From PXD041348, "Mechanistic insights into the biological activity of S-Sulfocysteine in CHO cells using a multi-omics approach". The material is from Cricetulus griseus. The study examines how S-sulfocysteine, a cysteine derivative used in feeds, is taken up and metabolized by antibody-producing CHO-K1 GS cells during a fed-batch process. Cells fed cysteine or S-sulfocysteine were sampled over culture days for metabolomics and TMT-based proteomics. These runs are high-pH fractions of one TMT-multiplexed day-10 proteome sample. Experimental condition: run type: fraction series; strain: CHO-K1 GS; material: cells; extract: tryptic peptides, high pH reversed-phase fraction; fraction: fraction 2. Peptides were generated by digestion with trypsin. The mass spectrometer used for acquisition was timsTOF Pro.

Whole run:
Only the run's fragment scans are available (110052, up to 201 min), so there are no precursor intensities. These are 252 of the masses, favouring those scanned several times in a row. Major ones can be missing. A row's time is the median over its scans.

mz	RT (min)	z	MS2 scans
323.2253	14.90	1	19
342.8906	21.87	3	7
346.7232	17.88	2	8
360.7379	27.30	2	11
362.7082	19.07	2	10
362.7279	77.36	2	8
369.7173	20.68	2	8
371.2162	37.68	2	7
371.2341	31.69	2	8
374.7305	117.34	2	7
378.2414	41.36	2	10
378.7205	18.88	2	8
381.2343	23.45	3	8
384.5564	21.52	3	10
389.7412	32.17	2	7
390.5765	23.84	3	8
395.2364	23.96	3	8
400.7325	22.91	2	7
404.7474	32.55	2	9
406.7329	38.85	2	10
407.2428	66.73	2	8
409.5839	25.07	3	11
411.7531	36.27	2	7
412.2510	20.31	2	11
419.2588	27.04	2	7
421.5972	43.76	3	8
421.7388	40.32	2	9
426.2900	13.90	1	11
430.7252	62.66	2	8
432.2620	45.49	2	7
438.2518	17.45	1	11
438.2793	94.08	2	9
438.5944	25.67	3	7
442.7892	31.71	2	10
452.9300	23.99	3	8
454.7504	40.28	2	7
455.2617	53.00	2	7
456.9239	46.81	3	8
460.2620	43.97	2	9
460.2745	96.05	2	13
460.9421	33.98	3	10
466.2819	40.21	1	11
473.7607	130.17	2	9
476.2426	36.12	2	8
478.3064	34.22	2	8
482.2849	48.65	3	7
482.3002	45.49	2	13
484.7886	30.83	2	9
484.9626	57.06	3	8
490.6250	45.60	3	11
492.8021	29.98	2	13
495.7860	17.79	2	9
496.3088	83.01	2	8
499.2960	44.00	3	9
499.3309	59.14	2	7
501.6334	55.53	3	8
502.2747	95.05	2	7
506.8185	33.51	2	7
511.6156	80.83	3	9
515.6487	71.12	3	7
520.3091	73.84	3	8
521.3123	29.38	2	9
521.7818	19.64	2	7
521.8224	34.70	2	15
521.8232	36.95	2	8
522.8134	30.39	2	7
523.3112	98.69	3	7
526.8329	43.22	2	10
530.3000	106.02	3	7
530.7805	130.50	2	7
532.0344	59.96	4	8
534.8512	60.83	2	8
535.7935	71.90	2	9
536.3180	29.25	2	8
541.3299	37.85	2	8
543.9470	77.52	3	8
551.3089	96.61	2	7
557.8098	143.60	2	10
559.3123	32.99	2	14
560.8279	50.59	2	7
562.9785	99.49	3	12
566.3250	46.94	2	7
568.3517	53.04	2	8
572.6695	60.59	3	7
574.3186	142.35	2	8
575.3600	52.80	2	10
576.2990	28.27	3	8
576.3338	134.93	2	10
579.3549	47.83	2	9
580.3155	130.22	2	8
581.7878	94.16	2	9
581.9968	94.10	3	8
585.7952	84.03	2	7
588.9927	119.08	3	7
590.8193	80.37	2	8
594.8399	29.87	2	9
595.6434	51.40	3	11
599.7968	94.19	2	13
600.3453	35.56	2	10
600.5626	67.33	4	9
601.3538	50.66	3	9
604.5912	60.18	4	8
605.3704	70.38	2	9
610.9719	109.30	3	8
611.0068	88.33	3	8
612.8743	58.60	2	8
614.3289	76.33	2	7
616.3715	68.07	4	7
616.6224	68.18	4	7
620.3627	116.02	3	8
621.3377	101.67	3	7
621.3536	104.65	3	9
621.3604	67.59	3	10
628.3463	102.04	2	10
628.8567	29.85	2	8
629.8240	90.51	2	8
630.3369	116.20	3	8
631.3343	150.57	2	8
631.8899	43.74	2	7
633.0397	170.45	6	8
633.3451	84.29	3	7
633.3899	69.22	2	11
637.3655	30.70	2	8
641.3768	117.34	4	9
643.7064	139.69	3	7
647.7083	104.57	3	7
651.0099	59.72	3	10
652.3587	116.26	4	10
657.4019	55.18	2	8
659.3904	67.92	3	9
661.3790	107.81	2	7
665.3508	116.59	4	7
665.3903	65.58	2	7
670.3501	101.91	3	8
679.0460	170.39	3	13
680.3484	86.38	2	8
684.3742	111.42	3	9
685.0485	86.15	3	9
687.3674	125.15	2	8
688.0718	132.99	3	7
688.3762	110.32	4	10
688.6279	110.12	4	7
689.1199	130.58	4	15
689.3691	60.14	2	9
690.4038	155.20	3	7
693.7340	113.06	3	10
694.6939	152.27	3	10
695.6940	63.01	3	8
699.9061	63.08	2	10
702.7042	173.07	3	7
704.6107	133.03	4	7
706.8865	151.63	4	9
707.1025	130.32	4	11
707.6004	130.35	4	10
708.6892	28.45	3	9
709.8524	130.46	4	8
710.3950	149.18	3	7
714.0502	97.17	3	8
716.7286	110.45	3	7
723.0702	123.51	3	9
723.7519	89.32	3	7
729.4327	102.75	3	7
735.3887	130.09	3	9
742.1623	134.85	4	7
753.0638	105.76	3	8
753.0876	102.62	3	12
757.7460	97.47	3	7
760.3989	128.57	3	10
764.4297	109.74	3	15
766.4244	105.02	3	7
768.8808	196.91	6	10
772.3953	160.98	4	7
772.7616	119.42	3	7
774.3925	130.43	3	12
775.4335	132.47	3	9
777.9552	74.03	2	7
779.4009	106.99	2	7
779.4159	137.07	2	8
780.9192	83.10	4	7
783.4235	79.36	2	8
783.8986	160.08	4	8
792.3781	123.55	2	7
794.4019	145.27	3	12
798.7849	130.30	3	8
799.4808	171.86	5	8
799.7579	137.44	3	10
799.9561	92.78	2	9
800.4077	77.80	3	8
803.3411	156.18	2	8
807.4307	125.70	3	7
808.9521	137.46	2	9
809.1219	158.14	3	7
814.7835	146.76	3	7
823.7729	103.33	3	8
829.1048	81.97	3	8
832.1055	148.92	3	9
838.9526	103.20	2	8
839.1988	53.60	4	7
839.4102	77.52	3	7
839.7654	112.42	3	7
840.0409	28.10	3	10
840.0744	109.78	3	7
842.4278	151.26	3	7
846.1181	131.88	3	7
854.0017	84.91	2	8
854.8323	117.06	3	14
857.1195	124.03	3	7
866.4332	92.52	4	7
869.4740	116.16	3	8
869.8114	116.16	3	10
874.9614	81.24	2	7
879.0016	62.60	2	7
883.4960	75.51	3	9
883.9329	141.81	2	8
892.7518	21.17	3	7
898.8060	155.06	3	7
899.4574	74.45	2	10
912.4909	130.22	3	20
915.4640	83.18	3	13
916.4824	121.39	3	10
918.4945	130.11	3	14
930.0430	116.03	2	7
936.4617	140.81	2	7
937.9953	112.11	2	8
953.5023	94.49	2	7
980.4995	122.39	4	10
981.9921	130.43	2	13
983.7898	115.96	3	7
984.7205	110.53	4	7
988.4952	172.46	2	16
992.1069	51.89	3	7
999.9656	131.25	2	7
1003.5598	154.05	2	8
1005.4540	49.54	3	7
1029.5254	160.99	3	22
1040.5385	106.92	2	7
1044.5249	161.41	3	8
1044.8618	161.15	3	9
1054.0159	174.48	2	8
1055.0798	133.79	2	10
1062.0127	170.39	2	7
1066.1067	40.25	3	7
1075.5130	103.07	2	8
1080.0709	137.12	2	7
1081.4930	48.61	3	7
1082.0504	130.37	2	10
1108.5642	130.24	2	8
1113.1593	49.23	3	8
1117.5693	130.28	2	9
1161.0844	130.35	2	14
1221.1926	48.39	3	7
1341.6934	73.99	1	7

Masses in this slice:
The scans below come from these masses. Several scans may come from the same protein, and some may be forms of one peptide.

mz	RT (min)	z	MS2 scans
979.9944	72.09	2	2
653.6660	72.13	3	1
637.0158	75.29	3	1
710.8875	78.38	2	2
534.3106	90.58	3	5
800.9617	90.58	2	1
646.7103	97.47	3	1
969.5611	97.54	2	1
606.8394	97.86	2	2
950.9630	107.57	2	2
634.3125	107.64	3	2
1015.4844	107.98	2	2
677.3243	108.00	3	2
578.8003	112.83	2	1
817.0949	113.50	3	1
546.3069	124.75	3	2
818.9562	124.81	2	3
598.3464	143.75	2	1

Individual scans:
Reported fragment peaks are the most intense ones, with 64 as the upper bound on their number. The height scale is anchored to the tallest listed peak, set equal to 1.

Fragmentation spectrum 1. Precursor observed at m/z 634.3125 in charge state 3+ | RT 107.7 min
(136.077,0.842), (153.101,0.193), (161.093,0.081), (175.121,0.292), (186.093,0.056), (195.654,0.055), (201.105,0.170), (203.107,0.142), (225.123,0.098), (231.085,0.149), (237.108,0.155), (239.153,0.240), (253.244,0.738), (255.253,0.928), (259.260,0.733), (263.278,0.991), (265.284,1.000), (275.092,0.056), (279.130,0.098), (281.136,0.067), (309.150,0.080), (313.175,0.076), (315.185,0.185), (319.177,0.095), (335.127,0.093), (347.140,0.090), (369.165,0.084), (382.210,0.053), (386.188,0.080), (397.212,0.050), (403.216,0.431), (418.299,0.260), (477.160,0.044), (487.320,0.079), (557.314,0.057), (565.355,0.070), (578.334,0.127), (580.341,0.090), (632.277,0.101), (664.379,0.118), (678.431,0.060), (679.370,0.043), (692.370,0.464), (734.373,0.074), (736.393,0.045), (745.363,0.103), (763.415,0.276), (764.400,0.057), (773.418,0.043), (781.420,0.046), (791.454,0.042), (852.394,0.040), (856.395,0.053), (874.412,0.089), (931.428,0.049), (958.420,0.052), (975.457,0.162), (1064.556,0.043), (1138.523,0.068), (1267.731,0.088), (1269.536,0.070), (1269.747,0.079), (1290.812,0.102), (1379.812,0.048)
Best hit: [+304.2071]-IC[+57.0215]NAYTELNDPMR [0.99]
Protein: Lysine--tRNA ligase (KARS1, P37879)
Annotated peaks: [(136.077, "immonium Y"), (175.121, "y_1"), (386.188, "y_3-NH3"), (403.216, "y_3"), (418.299, "b_1"), (578.334, "b_2"), (632.277, "y_5"), (664.379, "a_3"), (692.370, "b_3"), (745.363, "y_6"), (763.415, "b_4"), (856.395, "y_7-H2O"), (874.412, "y_7"), (958.420, "y_8-NH3"), (975.457, "y_8"), (1138.523, "y_9")]

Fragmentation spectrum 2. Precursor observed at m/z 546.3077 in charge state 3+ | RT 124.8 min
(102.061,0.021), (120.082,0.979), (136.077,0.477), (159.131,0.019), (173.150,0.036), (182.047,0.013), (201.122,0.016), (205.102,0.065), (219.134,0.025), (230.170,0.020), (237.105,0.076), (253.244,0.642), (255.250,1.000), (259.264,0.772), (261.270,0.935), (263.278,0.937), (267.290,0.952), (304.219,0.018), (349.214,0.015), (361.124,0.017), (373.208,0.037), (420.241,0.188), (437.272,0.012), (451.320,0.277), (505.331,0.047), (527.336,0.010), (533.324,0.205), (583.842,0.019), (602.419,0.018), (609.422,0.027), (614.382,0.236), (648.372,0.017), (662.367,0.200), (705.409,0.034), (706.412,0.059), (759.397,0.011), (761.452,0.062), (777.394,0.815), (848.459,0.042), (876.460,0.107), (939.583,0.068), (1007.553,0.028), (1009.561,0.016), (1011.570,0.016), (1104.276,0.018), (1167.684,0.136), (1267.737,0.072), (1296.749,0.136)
Best hit: [+304.2071]-DIEDVFYK[+304.2071] [0.99]
Protein: Serine/arginine-rich splicing factor 1 (A0A8C2L9D1)
Annotated peaks: [(120.082, "immonium F"), (136.077, "immonium Y"), (420.241, "b_1"), (451.320, "y_1"), (505.331, "a_2"), (533.324, "b_2"), (614.382, "y_2"), (662.367, "b_3"), (761.452, "y_3"), (777.394, "b_4"), (876.460, "b_5")]

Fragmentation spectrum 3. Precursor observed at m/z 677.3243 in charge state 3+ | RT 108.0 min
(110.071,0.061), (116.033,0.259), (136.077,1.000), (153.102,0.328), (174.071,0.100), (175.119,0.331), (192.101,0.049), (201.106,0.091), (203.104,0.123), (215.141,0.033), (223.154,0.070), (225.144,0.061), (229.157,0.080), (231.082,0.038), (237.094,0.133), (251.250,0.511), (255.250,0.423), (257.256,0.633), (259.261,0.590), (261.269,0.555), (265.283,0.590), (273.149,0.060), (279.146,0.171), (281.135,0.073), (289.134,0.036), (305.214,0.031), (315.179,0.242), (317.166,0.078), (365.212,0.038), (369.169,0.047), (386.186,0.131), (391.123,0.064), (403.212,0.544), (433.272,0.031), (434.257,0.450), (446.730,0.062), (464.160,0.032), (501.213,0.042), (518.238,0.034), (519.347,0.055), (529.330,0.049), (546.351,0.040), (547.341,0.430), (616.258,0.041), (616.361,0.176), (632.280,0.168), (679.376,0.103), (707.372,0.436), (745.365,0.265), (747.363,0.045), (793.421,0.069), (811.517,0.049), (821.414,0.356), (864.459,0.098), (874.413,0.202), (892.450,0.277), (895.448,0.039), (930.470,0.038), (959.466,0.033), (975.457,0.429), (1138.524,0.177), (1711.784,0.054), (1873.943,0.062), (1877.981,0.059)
Compared with scan 1, the neutral mass is about 129.04 Da heavier. The peaks in common include scan 1's y_1, y_3, y_5, y_6, y_7, y_8 and y_9. Moved by the same mass: scan 1's b_1 to 547.341 (b_2 here), b_2 to 707.372 (b_3 here), b_3 to 821.414 (b_4 here), b_4 to 892.450 (b_5 here).
Best hit: [+304.2071]-EIC[+57.0215]NAYTELNDPMR [0.99]
Protein: Lysine--tRNA ligase (KARS1, P37879)
Annotated peaks: [(136.077, "immonium Y"), (175.119, "y_1"), (289.134, "y_2-NH3"), (305.214, "tag ion"), (386.186, "y_3-NH3"), (403.212, "y_3"), (434.257, "b_1"), (501.213, "y_4-NH3"), (518.238, "y_4"), (519.347, "a_2"), (529.330, "b_2-H2O"), (547.341, "b_2"), (632.280, "y_5"), (679.376, "a_3"), (707.372, "b_3"), (745.365, "y_6"), (793.421, "a_4"), (821.414, "b_4"), (864.459, "a_5"), (874.413, "y_7"), (892.450, "b_5"), (975.457, "y_8"), (1138.524, "y_9")]

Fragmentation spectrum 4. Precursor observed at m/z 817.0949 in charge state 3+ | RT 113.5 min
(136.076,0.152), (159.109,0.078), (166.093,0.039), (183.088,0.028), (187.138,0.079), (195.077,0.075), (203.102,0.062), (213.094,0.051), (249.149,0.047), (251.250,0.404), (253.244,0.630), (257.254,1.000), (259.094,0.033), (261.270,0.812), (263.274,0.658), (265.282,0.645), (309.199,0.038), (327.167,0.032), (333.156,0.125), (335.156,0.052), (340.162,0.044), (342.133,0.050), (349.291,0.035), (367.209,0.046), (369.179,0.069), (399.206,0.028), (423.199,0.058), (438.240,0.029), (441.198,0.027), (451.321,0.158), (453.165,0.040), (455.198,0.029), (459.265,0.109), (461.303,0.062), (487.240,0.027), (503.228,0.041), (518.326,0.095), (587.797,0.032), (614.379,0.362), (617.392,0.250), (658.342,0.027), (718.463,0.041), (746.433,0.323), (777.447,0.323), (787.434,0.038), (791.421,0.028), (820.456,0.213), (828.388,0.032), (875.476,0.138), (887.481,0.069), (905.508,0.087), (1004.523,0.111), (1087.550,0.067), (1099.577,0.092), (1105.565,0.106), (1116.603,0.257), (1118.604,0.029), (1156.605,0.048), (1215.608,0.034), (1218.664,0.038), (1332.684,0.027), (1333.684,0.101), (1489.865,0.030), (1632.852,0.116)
Best hit: [+304.2071]-GVGVEEETLDPNQYYK[+304.2071] [0.99]
Protein: Lysine--tRNA ligase (KARS1, P37879)
Annotated peaks: [(136.076, "immonium Y"), (340.162, "internal PNQ"), (451.321, "y_1"), (461.303, "b_2"), (503.228, "internal PNQY"), (518.326, "b_3"), (614.379, "y_2"), (617.392, "b_4"), (746.433, "b_5"), (777.447, "y_3"), (875.476, "b_6"), (905.508, "y_4"), (1004.523, "b_7"), (1087.550, "b_8-H2O"), (1099.577, "y_6-NH3"), (1105.565, "b_8"), (1116.603, "y_6"), (1218.664, "b_9"), (1333.684, "b_10")]

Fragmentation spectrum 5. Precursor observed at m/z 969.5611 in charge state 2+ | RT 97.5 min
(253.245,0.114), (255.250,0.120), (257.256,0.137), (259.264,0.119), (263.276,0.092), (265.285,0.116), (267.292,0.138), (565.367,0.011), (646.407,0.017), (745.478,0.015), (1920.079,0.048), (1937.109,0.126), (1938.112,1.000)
Best hit: [+304.2071]-ELVVNGADTAVNK[+304.2071] [0.90]
Protein: Probable E3 ubiquitin-protein ligase HERC4 (Herc4, A0A8C2LZF6)
Annotated peaks: [(565.367, "y_2"), (646.407, "b_3"), (745.478, "b_4"), (1938.112, "precursor")]

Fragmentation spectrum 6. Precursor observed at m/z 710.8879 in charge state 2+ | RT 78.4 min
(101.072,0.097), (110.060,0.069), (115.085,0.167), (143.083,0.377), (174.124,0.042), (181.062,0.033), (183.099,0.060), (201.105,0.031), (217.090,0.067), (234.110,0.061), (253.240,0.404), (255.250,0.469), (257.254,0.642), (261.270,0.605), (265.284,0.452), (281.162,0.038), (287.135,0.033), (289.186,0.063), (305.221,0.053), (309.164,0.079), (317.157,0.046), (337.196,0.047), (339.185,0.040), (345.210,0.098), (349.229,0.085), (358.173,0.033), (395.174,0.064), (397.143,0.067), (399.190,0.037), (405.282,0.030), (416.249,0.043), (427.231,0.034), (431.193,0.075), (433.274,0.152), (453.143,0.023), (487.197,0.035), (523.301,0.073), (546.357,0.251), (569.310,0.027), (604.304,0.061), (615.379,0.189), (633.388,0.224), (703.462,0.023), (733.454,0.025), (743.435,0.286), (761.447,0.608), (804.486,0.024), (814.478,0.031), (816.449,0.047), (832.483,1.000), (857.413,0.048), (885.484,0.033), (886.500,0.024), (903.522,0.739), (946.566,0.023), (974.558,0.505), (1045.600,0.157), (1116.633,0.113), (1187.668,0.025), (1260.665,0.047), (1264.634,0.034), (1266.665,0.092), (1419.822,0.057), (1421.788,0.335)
Best hit: [+304.2071]-QLSQAAAAAATN [0.99]
Protein: Lysine--tRNA ligase (KARS1, P37879)
Annotated peaks: [(101.072, "immonium Q"), (115.085, "internal AA-CO"), (143.083, "internal AA"), (234.110, "y_2"), (287.135, "y_3-H2O"), (358.173, "y_4-H2O"), (405.282, "a_1"), (433.274, "b_1"), (546.357, "b_2"), (615.379, "b_3-H2O"), (633.388, "b_3"), (733.454, "a_4"), (743.435, "b_4-H2O"), (761.447, "b_4"), (804.486, "a_5"), (814.478, "b_5-H2O"), (832.483, "b_5"), (857.413, "y_10-H2O"), (886.500, "b_6-NH3"), (903.522, "b_6"), (946.566, "a_7"), (974.558, "b_7"), (1045.600, "b_8"), (1116.633, "b_9"), (1187.668, "b_10")]

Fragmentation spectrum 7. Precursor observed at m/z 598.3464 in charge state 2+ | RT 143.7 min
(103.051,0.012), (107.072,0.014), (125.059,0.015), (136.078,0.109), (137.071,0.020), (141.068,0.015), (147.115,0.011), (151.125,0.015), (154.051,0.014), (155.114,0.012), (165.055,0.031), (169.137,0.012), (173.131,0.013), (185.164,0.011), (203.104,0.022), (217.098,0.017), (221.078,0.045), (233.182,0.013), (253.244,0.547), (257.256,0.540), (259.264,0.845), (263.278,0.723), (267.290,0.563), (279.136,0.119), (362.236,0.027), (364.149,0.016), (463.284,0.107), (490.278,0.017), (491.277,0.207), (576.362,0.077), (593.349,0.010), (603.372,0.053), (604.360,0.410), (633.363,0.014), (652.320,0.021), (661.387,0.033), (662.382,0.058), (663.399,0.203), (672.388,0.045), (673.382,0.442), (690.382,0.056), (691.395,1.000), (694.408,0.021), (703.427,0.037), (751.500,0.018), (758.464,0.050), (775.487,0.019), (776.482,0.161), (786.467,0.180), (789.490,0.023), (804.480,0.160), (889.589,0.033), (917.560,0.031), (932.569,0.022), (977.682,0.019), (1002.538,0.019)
Best hit: [+304.2071]-GELSIIPY [0.98]
Protein: Lysine--tRNA ligase (KARS1, P37879)
Annotated peaks: [(136.078, "immonium Y"), (279.136, "y_2"), (362.236, "b_1"), (463.284, "a_2"), (491.277, "b_2"), (576.362, "a_3"), (604.360, "b_3"), (663.399, "a_4"), (673.382, "b_4-H2O"), (691.395, "b_4"), (776.482, "a_5"), (786.467, "b_5-H2O"), (804.480, "b_5"), (917.560, "b_6")]

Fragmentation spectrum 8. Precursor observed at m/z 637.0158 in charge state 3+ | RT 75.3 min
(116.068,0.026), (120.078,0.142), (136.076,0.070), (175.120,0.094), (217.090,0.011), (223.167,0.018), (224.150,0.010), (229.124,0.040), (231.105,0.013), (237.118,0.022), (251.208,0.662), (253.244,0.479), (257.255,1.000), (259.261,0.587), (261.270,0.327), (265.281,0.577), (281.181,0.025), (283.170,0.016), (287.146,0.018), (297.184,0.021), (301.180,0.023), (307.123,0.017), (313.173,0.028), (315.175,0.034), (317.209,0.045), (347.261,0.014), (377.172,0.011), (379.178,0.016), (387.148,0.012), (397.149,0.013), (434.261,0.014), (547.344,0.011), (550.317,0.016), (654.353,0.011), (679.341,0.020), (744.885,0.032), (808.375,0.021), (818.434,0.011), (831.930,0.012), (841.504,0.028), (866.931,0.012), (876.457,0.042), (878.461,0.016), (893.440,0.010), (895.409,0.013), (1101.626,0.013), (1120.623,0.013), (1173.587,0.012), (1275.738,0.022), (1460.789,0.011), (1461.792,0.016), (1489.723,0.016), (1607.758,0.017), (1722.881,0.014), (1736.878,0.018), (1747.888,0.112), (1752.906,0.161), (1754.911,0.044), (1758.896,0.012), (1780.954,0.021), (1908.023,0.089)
Best hit: [+304.2071]-NYK[+304.2071]SEEEFVR [0.90]
Protein: Lysine--tRNA ligase (KARS1, P37879)
Annotated peaks: [(120.078, "immonium F"), (136.076, "immonium Y"), (175.120, "y_1"), (679.341, "y_5"), (744.885, "b_7^2"), (808.375, "y_6"), (818.434, "b_8^2"), (895.409, "y_7")]

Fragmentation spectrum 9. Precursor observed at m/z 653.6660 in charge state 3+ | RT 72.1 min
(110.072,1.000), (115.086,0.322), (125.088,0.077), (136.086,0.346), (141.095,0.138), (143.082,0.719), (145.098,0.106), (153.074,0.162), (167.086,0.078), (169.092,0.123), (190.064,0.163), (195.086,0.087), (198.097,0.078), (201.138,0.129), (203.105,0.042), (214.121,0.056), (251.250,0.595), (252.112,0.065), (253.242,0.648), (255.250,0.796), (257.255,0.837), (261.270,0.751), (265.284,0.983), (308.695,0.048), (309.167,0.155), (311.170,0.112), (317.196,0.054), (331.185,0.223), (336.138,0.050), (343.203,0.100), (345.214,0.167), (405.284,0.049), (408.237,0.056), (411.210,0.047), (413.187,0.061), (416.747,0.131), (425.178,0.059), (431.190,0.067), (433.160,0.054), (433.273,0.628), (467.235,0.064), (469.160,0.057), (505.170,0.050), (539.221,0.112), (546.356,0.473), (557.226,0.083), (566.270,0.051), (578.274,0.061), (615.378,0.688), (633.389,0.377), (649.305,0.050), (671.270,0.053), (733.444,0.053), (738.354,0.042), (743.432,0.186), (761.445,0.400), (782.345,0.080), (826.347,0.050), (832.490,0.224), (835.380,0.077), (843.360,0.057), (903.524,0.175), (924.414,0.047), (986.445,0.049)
Against scan 6, this peptide measures about 538.21 Da heavier. Shared peaks include that scan's b_1, b_2, b_3, b_4, b_5 and b_6.
Best hit: [+304.2071]-QLSQAAAAAATNHTADN [0.99]
Protein: Lysine--tRNA ligase (KARS1, P37879)
Annotated peaks: [(110.072, "immonium H"), (336.138, "y_6^2"), (405.284, "a_1"), (425.178, "internal HTAD"), (433.273, "b_1"), (539.221, "y_5-H2O"), (546.356, "b_2"), (557.226, "y_5"), (615.378, "b_3-H2O"), (633.389, "b_3"), (671.270, "y_6"), (743.432, "b_4-H2O"), (761.445, "b_4"), (826.347, "y_8-NH3"), (832.490, "b_5"), (843.360, "y_8"), (903.524, "b_6")]

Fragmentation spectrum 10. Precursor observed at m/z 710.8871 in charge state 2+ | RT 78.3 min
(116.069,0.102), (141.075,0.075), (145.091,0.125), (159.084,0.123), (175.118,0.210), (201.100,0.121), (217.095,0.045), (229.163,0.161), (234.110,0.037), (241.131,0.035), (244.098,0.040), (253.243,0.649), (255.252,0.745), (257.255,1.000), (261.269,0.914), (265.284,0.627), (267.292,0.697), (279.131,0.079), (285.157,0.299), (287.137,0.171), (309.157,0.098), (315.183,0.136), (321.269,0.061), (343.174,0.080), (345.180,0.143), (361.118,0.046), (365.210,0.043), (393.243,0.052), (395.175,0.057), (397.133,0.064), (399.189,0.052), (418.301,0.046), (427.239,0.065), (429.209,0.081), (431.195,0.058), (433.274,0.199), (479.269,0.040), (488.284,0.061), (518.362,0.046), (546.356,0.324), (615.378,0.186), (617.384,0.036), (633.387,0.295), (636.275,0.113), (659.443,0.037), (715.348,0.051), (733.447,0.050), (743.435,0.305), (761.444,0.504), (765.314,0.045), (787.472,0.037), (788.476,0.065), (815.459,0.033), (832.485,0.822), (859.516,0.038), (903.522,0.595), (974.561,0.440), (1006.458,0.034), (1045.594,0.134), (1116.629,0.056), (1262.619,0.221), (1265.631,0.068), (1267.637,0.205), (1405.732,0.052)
The same precursor as scan 6 and at about the same time. Shared peaks include that scan's b_3, b_4, b_5, b_6, b_7, b_8, b_9 and y_2.
Best hit: [+304.2071]-QLSQAAAAAATN [0.99]
Protein: Lysine--tRNA ligase (KARS1, P37879)
Annotated peaks: [(234.110, "y_2"), (285.157, "internal AAAA"), (287.137, "y_3-H2O"), (429.209, "y_5-H2O"), (433.274, "b_1"), (518.362, "a_2"), (546.356, "b_2"), (615.378, "b_3-H2O"), (633.387, "b_3"), (733.447, "a_4"), (743.435, "b_4-H2O"), (761.444, "b_4"), (815.459, "b_5-NH3"), (832.485, "b_5"), (903.522, "b_6"), (974.561, "b_7"), (1045.594, "b_8"), (1116.629, "b_9")]

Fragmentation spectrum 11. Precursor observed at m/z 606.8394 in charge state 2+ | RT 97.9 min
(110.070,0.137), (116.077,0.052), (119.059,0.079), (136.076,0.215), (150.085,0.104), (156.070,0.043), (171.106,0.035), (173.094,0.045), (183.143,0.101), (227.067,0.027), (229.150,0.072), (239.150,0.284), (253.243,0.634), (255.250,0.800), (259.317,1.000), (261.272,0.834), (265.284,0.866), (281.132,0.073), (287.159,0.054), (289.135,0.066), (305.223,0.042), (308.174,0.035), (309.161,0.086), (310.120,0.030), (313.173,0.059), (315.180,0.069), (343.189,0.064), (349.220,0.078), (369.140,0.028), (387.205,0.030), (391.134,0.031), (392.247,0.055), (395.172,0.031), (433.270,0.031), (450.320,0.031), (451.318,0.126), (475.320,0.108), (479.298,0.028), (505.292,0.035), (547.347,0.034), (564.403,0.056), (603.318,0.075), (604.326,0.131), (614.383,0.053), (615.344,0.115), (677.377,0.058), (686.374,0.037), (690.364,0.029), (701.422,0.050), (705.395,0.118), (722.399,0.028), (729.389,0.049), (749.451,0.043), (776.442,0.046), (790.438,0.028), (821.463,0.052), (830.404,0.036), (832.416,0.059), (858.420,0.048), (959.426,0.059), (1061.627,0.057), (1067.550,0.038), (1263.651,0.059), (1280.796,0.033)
Best hit: no peptide assigned

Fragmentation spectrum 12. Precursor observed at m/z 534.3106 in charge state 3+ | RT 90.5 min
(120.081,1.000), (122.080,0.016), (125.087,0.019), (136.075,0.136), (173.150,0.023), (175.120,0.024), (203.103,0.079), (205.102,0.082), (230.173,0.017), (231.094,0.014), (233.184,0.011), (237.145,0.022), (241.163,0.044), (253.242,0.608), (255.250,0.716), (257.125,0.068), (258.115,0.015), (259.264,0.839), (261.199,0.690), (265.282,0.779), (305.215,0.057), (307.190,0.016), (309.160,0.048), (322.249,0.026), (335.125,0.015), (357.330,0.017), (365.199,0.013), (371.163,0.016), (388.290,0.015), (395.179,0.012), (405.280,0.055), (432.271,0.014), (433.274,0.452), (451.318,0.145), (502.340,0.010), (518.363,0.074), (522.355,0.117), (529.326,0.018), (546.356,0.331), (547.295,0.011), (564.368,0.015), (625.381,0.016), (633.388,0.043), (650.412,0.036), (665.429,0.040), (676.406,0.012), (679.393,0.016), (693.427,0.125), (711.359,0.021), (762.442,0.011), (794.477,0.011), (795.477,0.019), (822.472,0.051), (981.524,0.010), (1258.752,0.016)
Best hit: [+304.2071]-QLFEEQAK[+304.2071] [0.99]
Protein: Lysine--tRNA ligase (KARS1, P37879)
Annotated peaks: [(120.081, "immonium F"), (305.215, "tag ion"), (405.280, "a_1"), (433.274, "b_1"), (451.318, "y_1"), (518.363, "a_2"), (522.355, "y_2"), (529.326, "b_2-NH3"), (546.356, "b_2"), (633.388, "y_3-NH3"), (650.412, "y_3"), (665.429, "a_3"), (676.406, "b_3-NH3"), (693.427, "b_3"), (762.442, "y_4-NH3"), (794.477, "a_4"), (822.472, "b_4")]

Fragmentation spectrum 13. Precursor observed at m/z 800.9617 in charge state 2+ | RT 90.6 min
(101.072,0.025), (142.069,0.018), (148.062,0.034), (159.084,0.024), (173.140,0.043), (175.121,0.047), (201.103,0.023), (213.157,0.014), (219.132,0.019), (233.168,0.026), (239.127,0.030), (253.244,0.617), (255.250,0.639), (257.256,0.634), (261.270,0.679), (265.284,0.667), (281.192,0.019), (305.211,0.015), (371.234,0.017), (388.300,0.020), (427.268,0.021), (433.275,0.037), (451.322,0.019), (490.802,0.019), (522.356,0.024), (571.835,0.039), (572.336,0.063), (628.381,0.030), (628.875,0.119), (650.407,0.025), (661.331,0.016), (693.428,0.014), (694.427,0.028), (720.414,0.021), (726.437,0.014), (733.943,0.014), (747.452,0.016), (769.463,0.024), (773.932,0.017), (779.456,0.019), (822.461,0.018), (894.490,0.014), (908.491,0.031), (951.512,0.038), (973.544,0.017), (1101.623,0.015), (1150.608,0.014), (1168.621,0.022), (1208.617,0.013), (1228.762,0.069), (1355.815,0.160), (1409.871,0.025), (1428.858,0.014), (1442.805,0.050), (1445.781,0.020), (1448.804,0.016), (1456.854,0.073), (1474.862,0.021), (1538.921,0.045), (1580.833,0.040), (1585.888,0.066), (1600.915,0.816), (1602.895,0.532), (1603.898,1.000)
The same neutral mass as scan 12, at another charge and at about the same time. The peaks in common include that scan's b_1, b_3, b_4, y_1, y_2 and y_3.
Best hit: [+304.2071]-QLFEEQAK[+304.2071] [0.90]
Protein: Lysine--tRNA ligase (KARS1, P37879)
Annotated peaks: [(101.072, "immonium Q"), (433.275, "b_1"), (451.322, "y_1"), (522.356, "y_2"), (650.407, "y_3"), (693.428, "b_3"), (779.456, "y_4"), (822.461, "b_4"), (908.491, "y_5"), (951.512, "b_5"), (1150.608, "b_7"), (1600.915, "precursor")]

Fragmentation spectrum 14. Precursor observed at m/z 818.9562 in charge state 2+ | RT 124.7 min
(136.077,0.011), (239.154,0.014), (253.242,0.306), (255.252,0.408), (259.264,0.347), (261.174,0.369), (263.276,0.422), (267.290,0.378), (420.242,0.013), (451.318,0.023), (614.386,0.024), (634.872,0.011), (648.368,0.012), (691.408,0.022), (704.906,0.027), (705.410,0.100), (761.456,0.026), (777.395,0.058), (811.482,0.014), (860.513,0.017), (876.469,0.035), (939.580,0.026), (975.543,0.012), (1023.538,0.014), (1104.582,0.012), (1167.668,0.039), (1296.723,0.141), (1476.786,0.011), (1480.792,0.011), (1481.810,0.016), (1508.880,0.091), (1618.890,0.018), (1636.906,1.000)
The same neutral mass as scan 2, in a different charge state and at about the same time. Shared peaks include that scan's b_1, b_4, b_5, y_1, y_2 and y_3.
Best hit: [+304.2071]-DIEDVFYK[+304.2071] [0.90]
Protein: Serine/arginine-rich splicing factor 1 (A0A8C2L9D1)
Annotated peaks: [(136.077, "immonium Y"), (420.242, "b_1"), (451.318, "y_1"), (614.386, "y_2"), (761.456, "y_3"), (777.395, "b_4"), (860.513, "y_4"), (876.469, "b_5"), (975.543, "y_5"), (1023.538, "b_6"), (1104.582, "y_6"), (1636.906, "precursor")]

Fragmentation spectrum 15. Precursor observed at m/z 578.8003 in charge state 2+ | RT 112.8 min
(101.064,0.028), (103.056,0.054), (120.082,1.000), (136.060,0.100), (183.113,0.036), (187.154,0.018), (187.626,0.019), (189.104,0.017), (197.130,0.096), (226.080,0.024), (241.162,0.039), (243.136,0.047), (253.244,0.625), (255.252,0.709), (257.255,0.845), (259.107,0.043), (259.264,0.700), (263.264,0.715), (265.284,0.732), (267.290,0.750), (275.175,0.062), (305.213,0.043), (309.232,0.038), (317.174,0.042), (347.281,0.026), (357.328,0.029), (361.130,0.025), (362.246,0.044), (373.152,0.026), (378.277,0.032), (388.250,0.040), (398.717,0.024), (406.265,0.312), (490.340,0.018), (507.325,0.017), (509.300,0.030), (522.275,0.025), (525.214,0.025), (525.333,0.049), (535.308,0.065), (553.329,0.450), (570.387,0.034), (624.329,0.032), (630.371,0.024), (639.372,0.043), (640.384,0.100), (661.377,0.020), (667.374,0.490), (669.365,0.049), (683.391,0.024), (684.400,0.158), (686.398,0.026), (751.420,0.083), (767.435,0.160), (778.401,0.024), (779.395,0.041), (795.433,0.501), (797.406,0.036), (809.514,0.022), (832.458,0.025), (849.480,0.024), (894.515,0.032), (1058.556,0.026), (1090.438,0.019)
Best hit: no reliable match

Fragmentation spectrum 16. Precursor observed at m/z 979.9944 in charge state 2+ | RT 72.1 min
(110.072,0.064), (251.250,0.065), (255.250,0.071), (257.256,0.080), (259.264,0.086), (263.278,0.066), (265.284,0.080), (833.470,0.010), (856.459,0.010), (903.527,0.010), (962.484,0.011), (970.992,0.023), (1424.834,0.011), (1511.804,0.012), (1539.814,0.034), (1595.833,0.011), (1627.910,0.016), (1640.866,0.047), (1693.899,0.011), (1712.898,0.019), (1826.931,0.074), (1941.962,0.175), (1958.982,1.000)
Best hit: [+304.2071]-QLSQAAAAAATNHTADN [0.90]
Protein: Lysine--tRNA ligase (KARS1, P37879)
Annotated peaks: [(110.072, "immonium H"), (856.459, "b_15^2"), (903.527, "b_6"), (970.992, "precursor-H2O^2"), (1539.814, "b_13"), (1640.866, "b_14"), (1693.899, "b_15-H2O"), (1826.931, "b_16"), (1958.982, "precursor")]

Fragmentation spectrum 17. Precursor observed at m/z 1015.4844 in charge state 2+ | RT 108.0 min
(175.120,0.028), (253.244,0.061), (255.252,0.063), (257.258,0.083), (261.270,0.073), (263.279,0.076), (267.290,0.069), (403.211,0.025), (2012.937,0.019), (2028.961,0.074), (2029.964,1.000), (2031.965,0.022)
Best hit: [+304.2071]-EIC[+57.0215]NAYTELNDPMR [0.60]
Protein: Lysine--tRNA ligase (KARS1, P37879), if the peptide is right
Annotated peaks: [(175.120, "y_1"), (403.211, "y_3"), (2029.964, "precursor")]

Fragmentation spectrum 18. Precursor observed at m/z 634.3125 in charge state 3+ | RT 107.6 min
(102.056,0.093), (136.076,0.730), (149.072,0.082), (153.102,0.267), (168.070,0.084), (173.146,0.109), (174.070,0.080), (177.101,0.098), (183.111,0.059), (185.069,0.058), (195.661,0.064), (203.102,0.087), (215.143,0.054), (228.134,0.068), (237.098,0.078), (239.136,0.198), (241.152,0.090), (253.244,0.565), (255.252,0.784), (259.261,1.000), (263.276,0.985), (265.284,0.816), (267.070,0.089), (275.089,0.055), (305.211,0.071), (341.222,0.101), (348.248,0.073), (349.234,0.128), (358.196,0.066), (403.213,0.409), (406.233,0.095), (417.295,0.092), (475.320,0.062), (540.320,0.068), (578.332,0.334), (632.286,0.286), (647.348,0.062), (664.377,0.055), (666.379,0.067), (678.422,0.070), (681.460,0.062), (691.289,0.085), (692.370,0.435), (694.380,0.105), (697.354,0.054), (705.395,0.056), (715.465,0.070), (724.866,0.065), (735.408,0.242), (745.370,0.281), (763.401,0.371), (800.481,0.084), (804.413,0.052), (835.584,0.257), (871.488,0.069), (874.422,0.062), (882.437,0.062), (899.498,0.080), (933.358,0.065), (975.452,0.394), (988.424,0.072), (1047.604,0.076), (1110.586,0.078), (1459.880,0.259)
The same precursor as scan 1 and at about the same time. The peaks in common include that scan's b_2, b_3, b_4, y_3, y_5, y_6, y_7 and y_8.
Best hit: [+304.2071]-IC[+57.0215]NAYTELNDPMR [0.99]
Protein: Lysine--tRNA ligase (KARS1, P37879)
Annotated peaks: [(102.056, "immonium E"), (136.076, "immonium Y"), (403.213, "y_3"), (578.332, "b_2"), (632.286, "y_5"), (664.377, "a_3"), (692.370, "b_3"), (745.370, "y_6"), (763.401, "b_4"), (874.422, "y_7"), (975.452, "y_8")]

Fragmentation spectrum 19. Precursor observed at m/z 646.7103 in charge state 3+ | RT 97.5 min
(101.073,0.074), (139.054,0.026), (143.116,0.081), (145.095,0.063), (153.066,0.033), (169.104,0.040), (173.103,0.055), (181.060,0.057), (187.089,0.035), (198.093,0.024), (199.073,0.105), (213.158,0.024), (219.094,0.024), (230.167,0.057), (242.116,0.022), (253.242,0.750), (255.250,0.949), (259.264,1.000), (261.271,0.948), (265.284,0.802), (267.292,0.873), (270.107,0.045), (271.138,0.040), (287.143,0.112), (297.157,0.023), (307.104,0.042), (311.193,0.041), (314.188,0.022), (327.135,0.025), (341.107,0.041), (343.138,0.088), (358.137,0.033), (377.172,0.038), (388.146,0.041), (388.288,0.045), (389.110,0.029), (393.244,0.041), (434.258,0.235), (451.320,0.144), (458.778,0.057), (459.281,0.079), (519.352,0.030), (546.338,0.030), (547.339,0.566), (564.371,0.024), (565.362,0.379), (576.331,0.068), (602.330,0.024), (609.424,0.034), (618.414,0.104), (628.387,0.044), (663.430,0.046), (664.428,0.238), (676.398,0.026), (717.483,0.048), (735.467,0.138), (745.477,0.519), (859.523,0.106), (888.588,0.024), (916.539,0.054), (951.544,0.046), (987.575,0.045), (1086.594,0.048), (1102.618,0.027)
Best hit: [+304.2071]-ELVVNGADTAVNK[+304.2071] [0.99]
Protein: Probable E3 ubiquitin-protein ligase HERC4 (Herc4, A0A8C2LZF6)
Annotated peaks: [(271.138, "internal VNG"), (358.137, "internal NGAD"), (434.258, "b_1"), (451.320, "y_1"), (519.352, "a_2"), (547.339, "b_2"), (565.362, "y_2"), (618.414, "a_3"), (664.428, "y_3"), (717.483, "a_4"), (735.467, "y_4"), (745.477, "b_4"), (859.523, "b_5"), (916.539, "b_6"), (951.544, "y_6"), (987.575, "b_7"), (1102.618, "b_8")]

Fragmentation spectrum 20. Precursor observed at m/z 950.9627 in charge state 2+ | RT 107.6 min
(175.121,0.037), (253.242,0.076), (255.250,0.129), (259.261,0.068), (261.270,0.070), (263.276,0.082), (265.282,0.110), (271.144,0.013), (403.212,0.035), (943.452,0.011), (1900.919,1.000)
Best hit: [+304.2071]-IC[+57.0215]NAYTELNDPMR [0.60]
Protein: Lysine--tRNA ligase (KARS1, P37879), if the peptide is right
Annotated peaks: [(175.121, "y_1"), (403.212, "y_3"), (1900.919, "precursor")]

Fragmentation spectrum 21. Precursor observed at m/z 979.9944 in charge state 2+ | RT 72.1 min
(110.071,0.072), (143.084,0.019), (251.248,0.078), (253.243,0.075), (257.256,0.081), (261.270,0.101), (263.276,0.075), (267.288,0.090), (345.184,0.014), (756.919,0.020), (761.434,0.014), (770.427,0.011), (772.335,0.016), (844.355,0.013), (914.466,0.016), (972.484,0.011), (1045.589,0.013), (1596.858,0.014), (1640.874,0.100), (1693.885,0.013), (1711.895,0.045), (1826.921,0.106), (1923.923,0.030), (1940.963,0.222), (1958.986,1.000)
Against scan 6, this peptide measures about 538.21 Da heavier. The peaks in common include scan 6's b_4 and b_8. Shifted by that mass: that scan's y_2 to 772.335 (y_7 here).
Best hit: [+304.2071]-QLSQAAAAAATNHTADN [0.90]
Protein: Lysine--tRNA ligase (KARS1, P37879)
Annotated peaks: [(110.071, "immonium H"), (761.434, "b_4"), (770.427, "b_13^2"), (772.335, "y_7"), (1045.589, "b_8"), (1640.874, "b_14"), (1693.885, "b_15-H2O"), (1711.895, "b_15"), (1826.921, "b_16"), (1958.986, "precursor")]

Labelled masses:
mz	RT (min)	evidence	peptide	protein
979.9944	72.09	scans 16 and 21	[+304.2071]-QLSQAAAAAATNHTADN	KARS1
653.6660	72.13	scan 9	[+304.2071]-QLSQAAAAAATNHTADN	KARS1
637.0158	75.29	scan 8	[+304.2071]-NYK[+304.2071]SEEEFVR	KARS1
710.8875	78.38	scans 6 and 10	[+304.2071]-QLSQAAAAAATN	KARS1
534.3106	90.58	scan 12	[+304.2071]-QLFEEQAK[+304.2071]	KARS1
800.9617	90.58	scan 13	[+304.2071]-QLFEEQAK[+304.2071]	KARS1
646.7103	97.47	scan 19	[+304.2071]-ELVVNGADTAVNK[+304.2071]	Herc4
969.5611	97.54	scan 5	[+304.2071]-ELVVNGADTAVNK[+304.2071]	Herc4
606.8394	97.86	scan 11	unknown	-
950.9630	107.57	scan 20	[+304.2071]-IC[+57.0215]NAYTELNDPMR (uncertain)	KARS1, if the peptide is right
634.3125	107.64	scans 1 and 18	[+304.2071]-IC[+57.0215]NAYTELNDPMR	KARS1
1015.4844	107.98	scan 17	[+304.2071]-EIC[+57.0215]NAYTELNDPMR (uncertain)	KARS1, if the peptide is right
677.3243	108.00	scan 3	[+304.2071]-EIC[+57.0215]NAYTELNDPMR	KARS1
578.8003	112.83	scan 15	unknown	-
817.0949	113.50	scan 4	[+304.2071]-GVGVEEETLDPNQYYK[+304.2071]	KARS1
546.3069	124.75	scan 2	[+304.2071]-DIEDVFYK[+304.2071]	Serine/arginine-rich splicing factor 1 (A0A8C2L9D1)
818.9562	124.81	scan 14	[+304.2071]-DIEDVFYK[+304.2071]	Serine/arginine-rich splicing factor 1 (A0A8C2L9D1)
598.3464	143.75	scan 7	[+304.2071]-GELSIIPY	KARS1

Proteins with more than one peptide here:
- Scans 1, 3, 4, 6, 7, 8, 9, 10, 12, 13, 16, 18 and 21: 8 peptides of Lysine--tRNA ligase (KARS1, P37879). These scans cover residues 46-78, 162-171, 194-201, 494-507 and 510-517 of its 597 residues. Scans 17 and 20 may belong here too.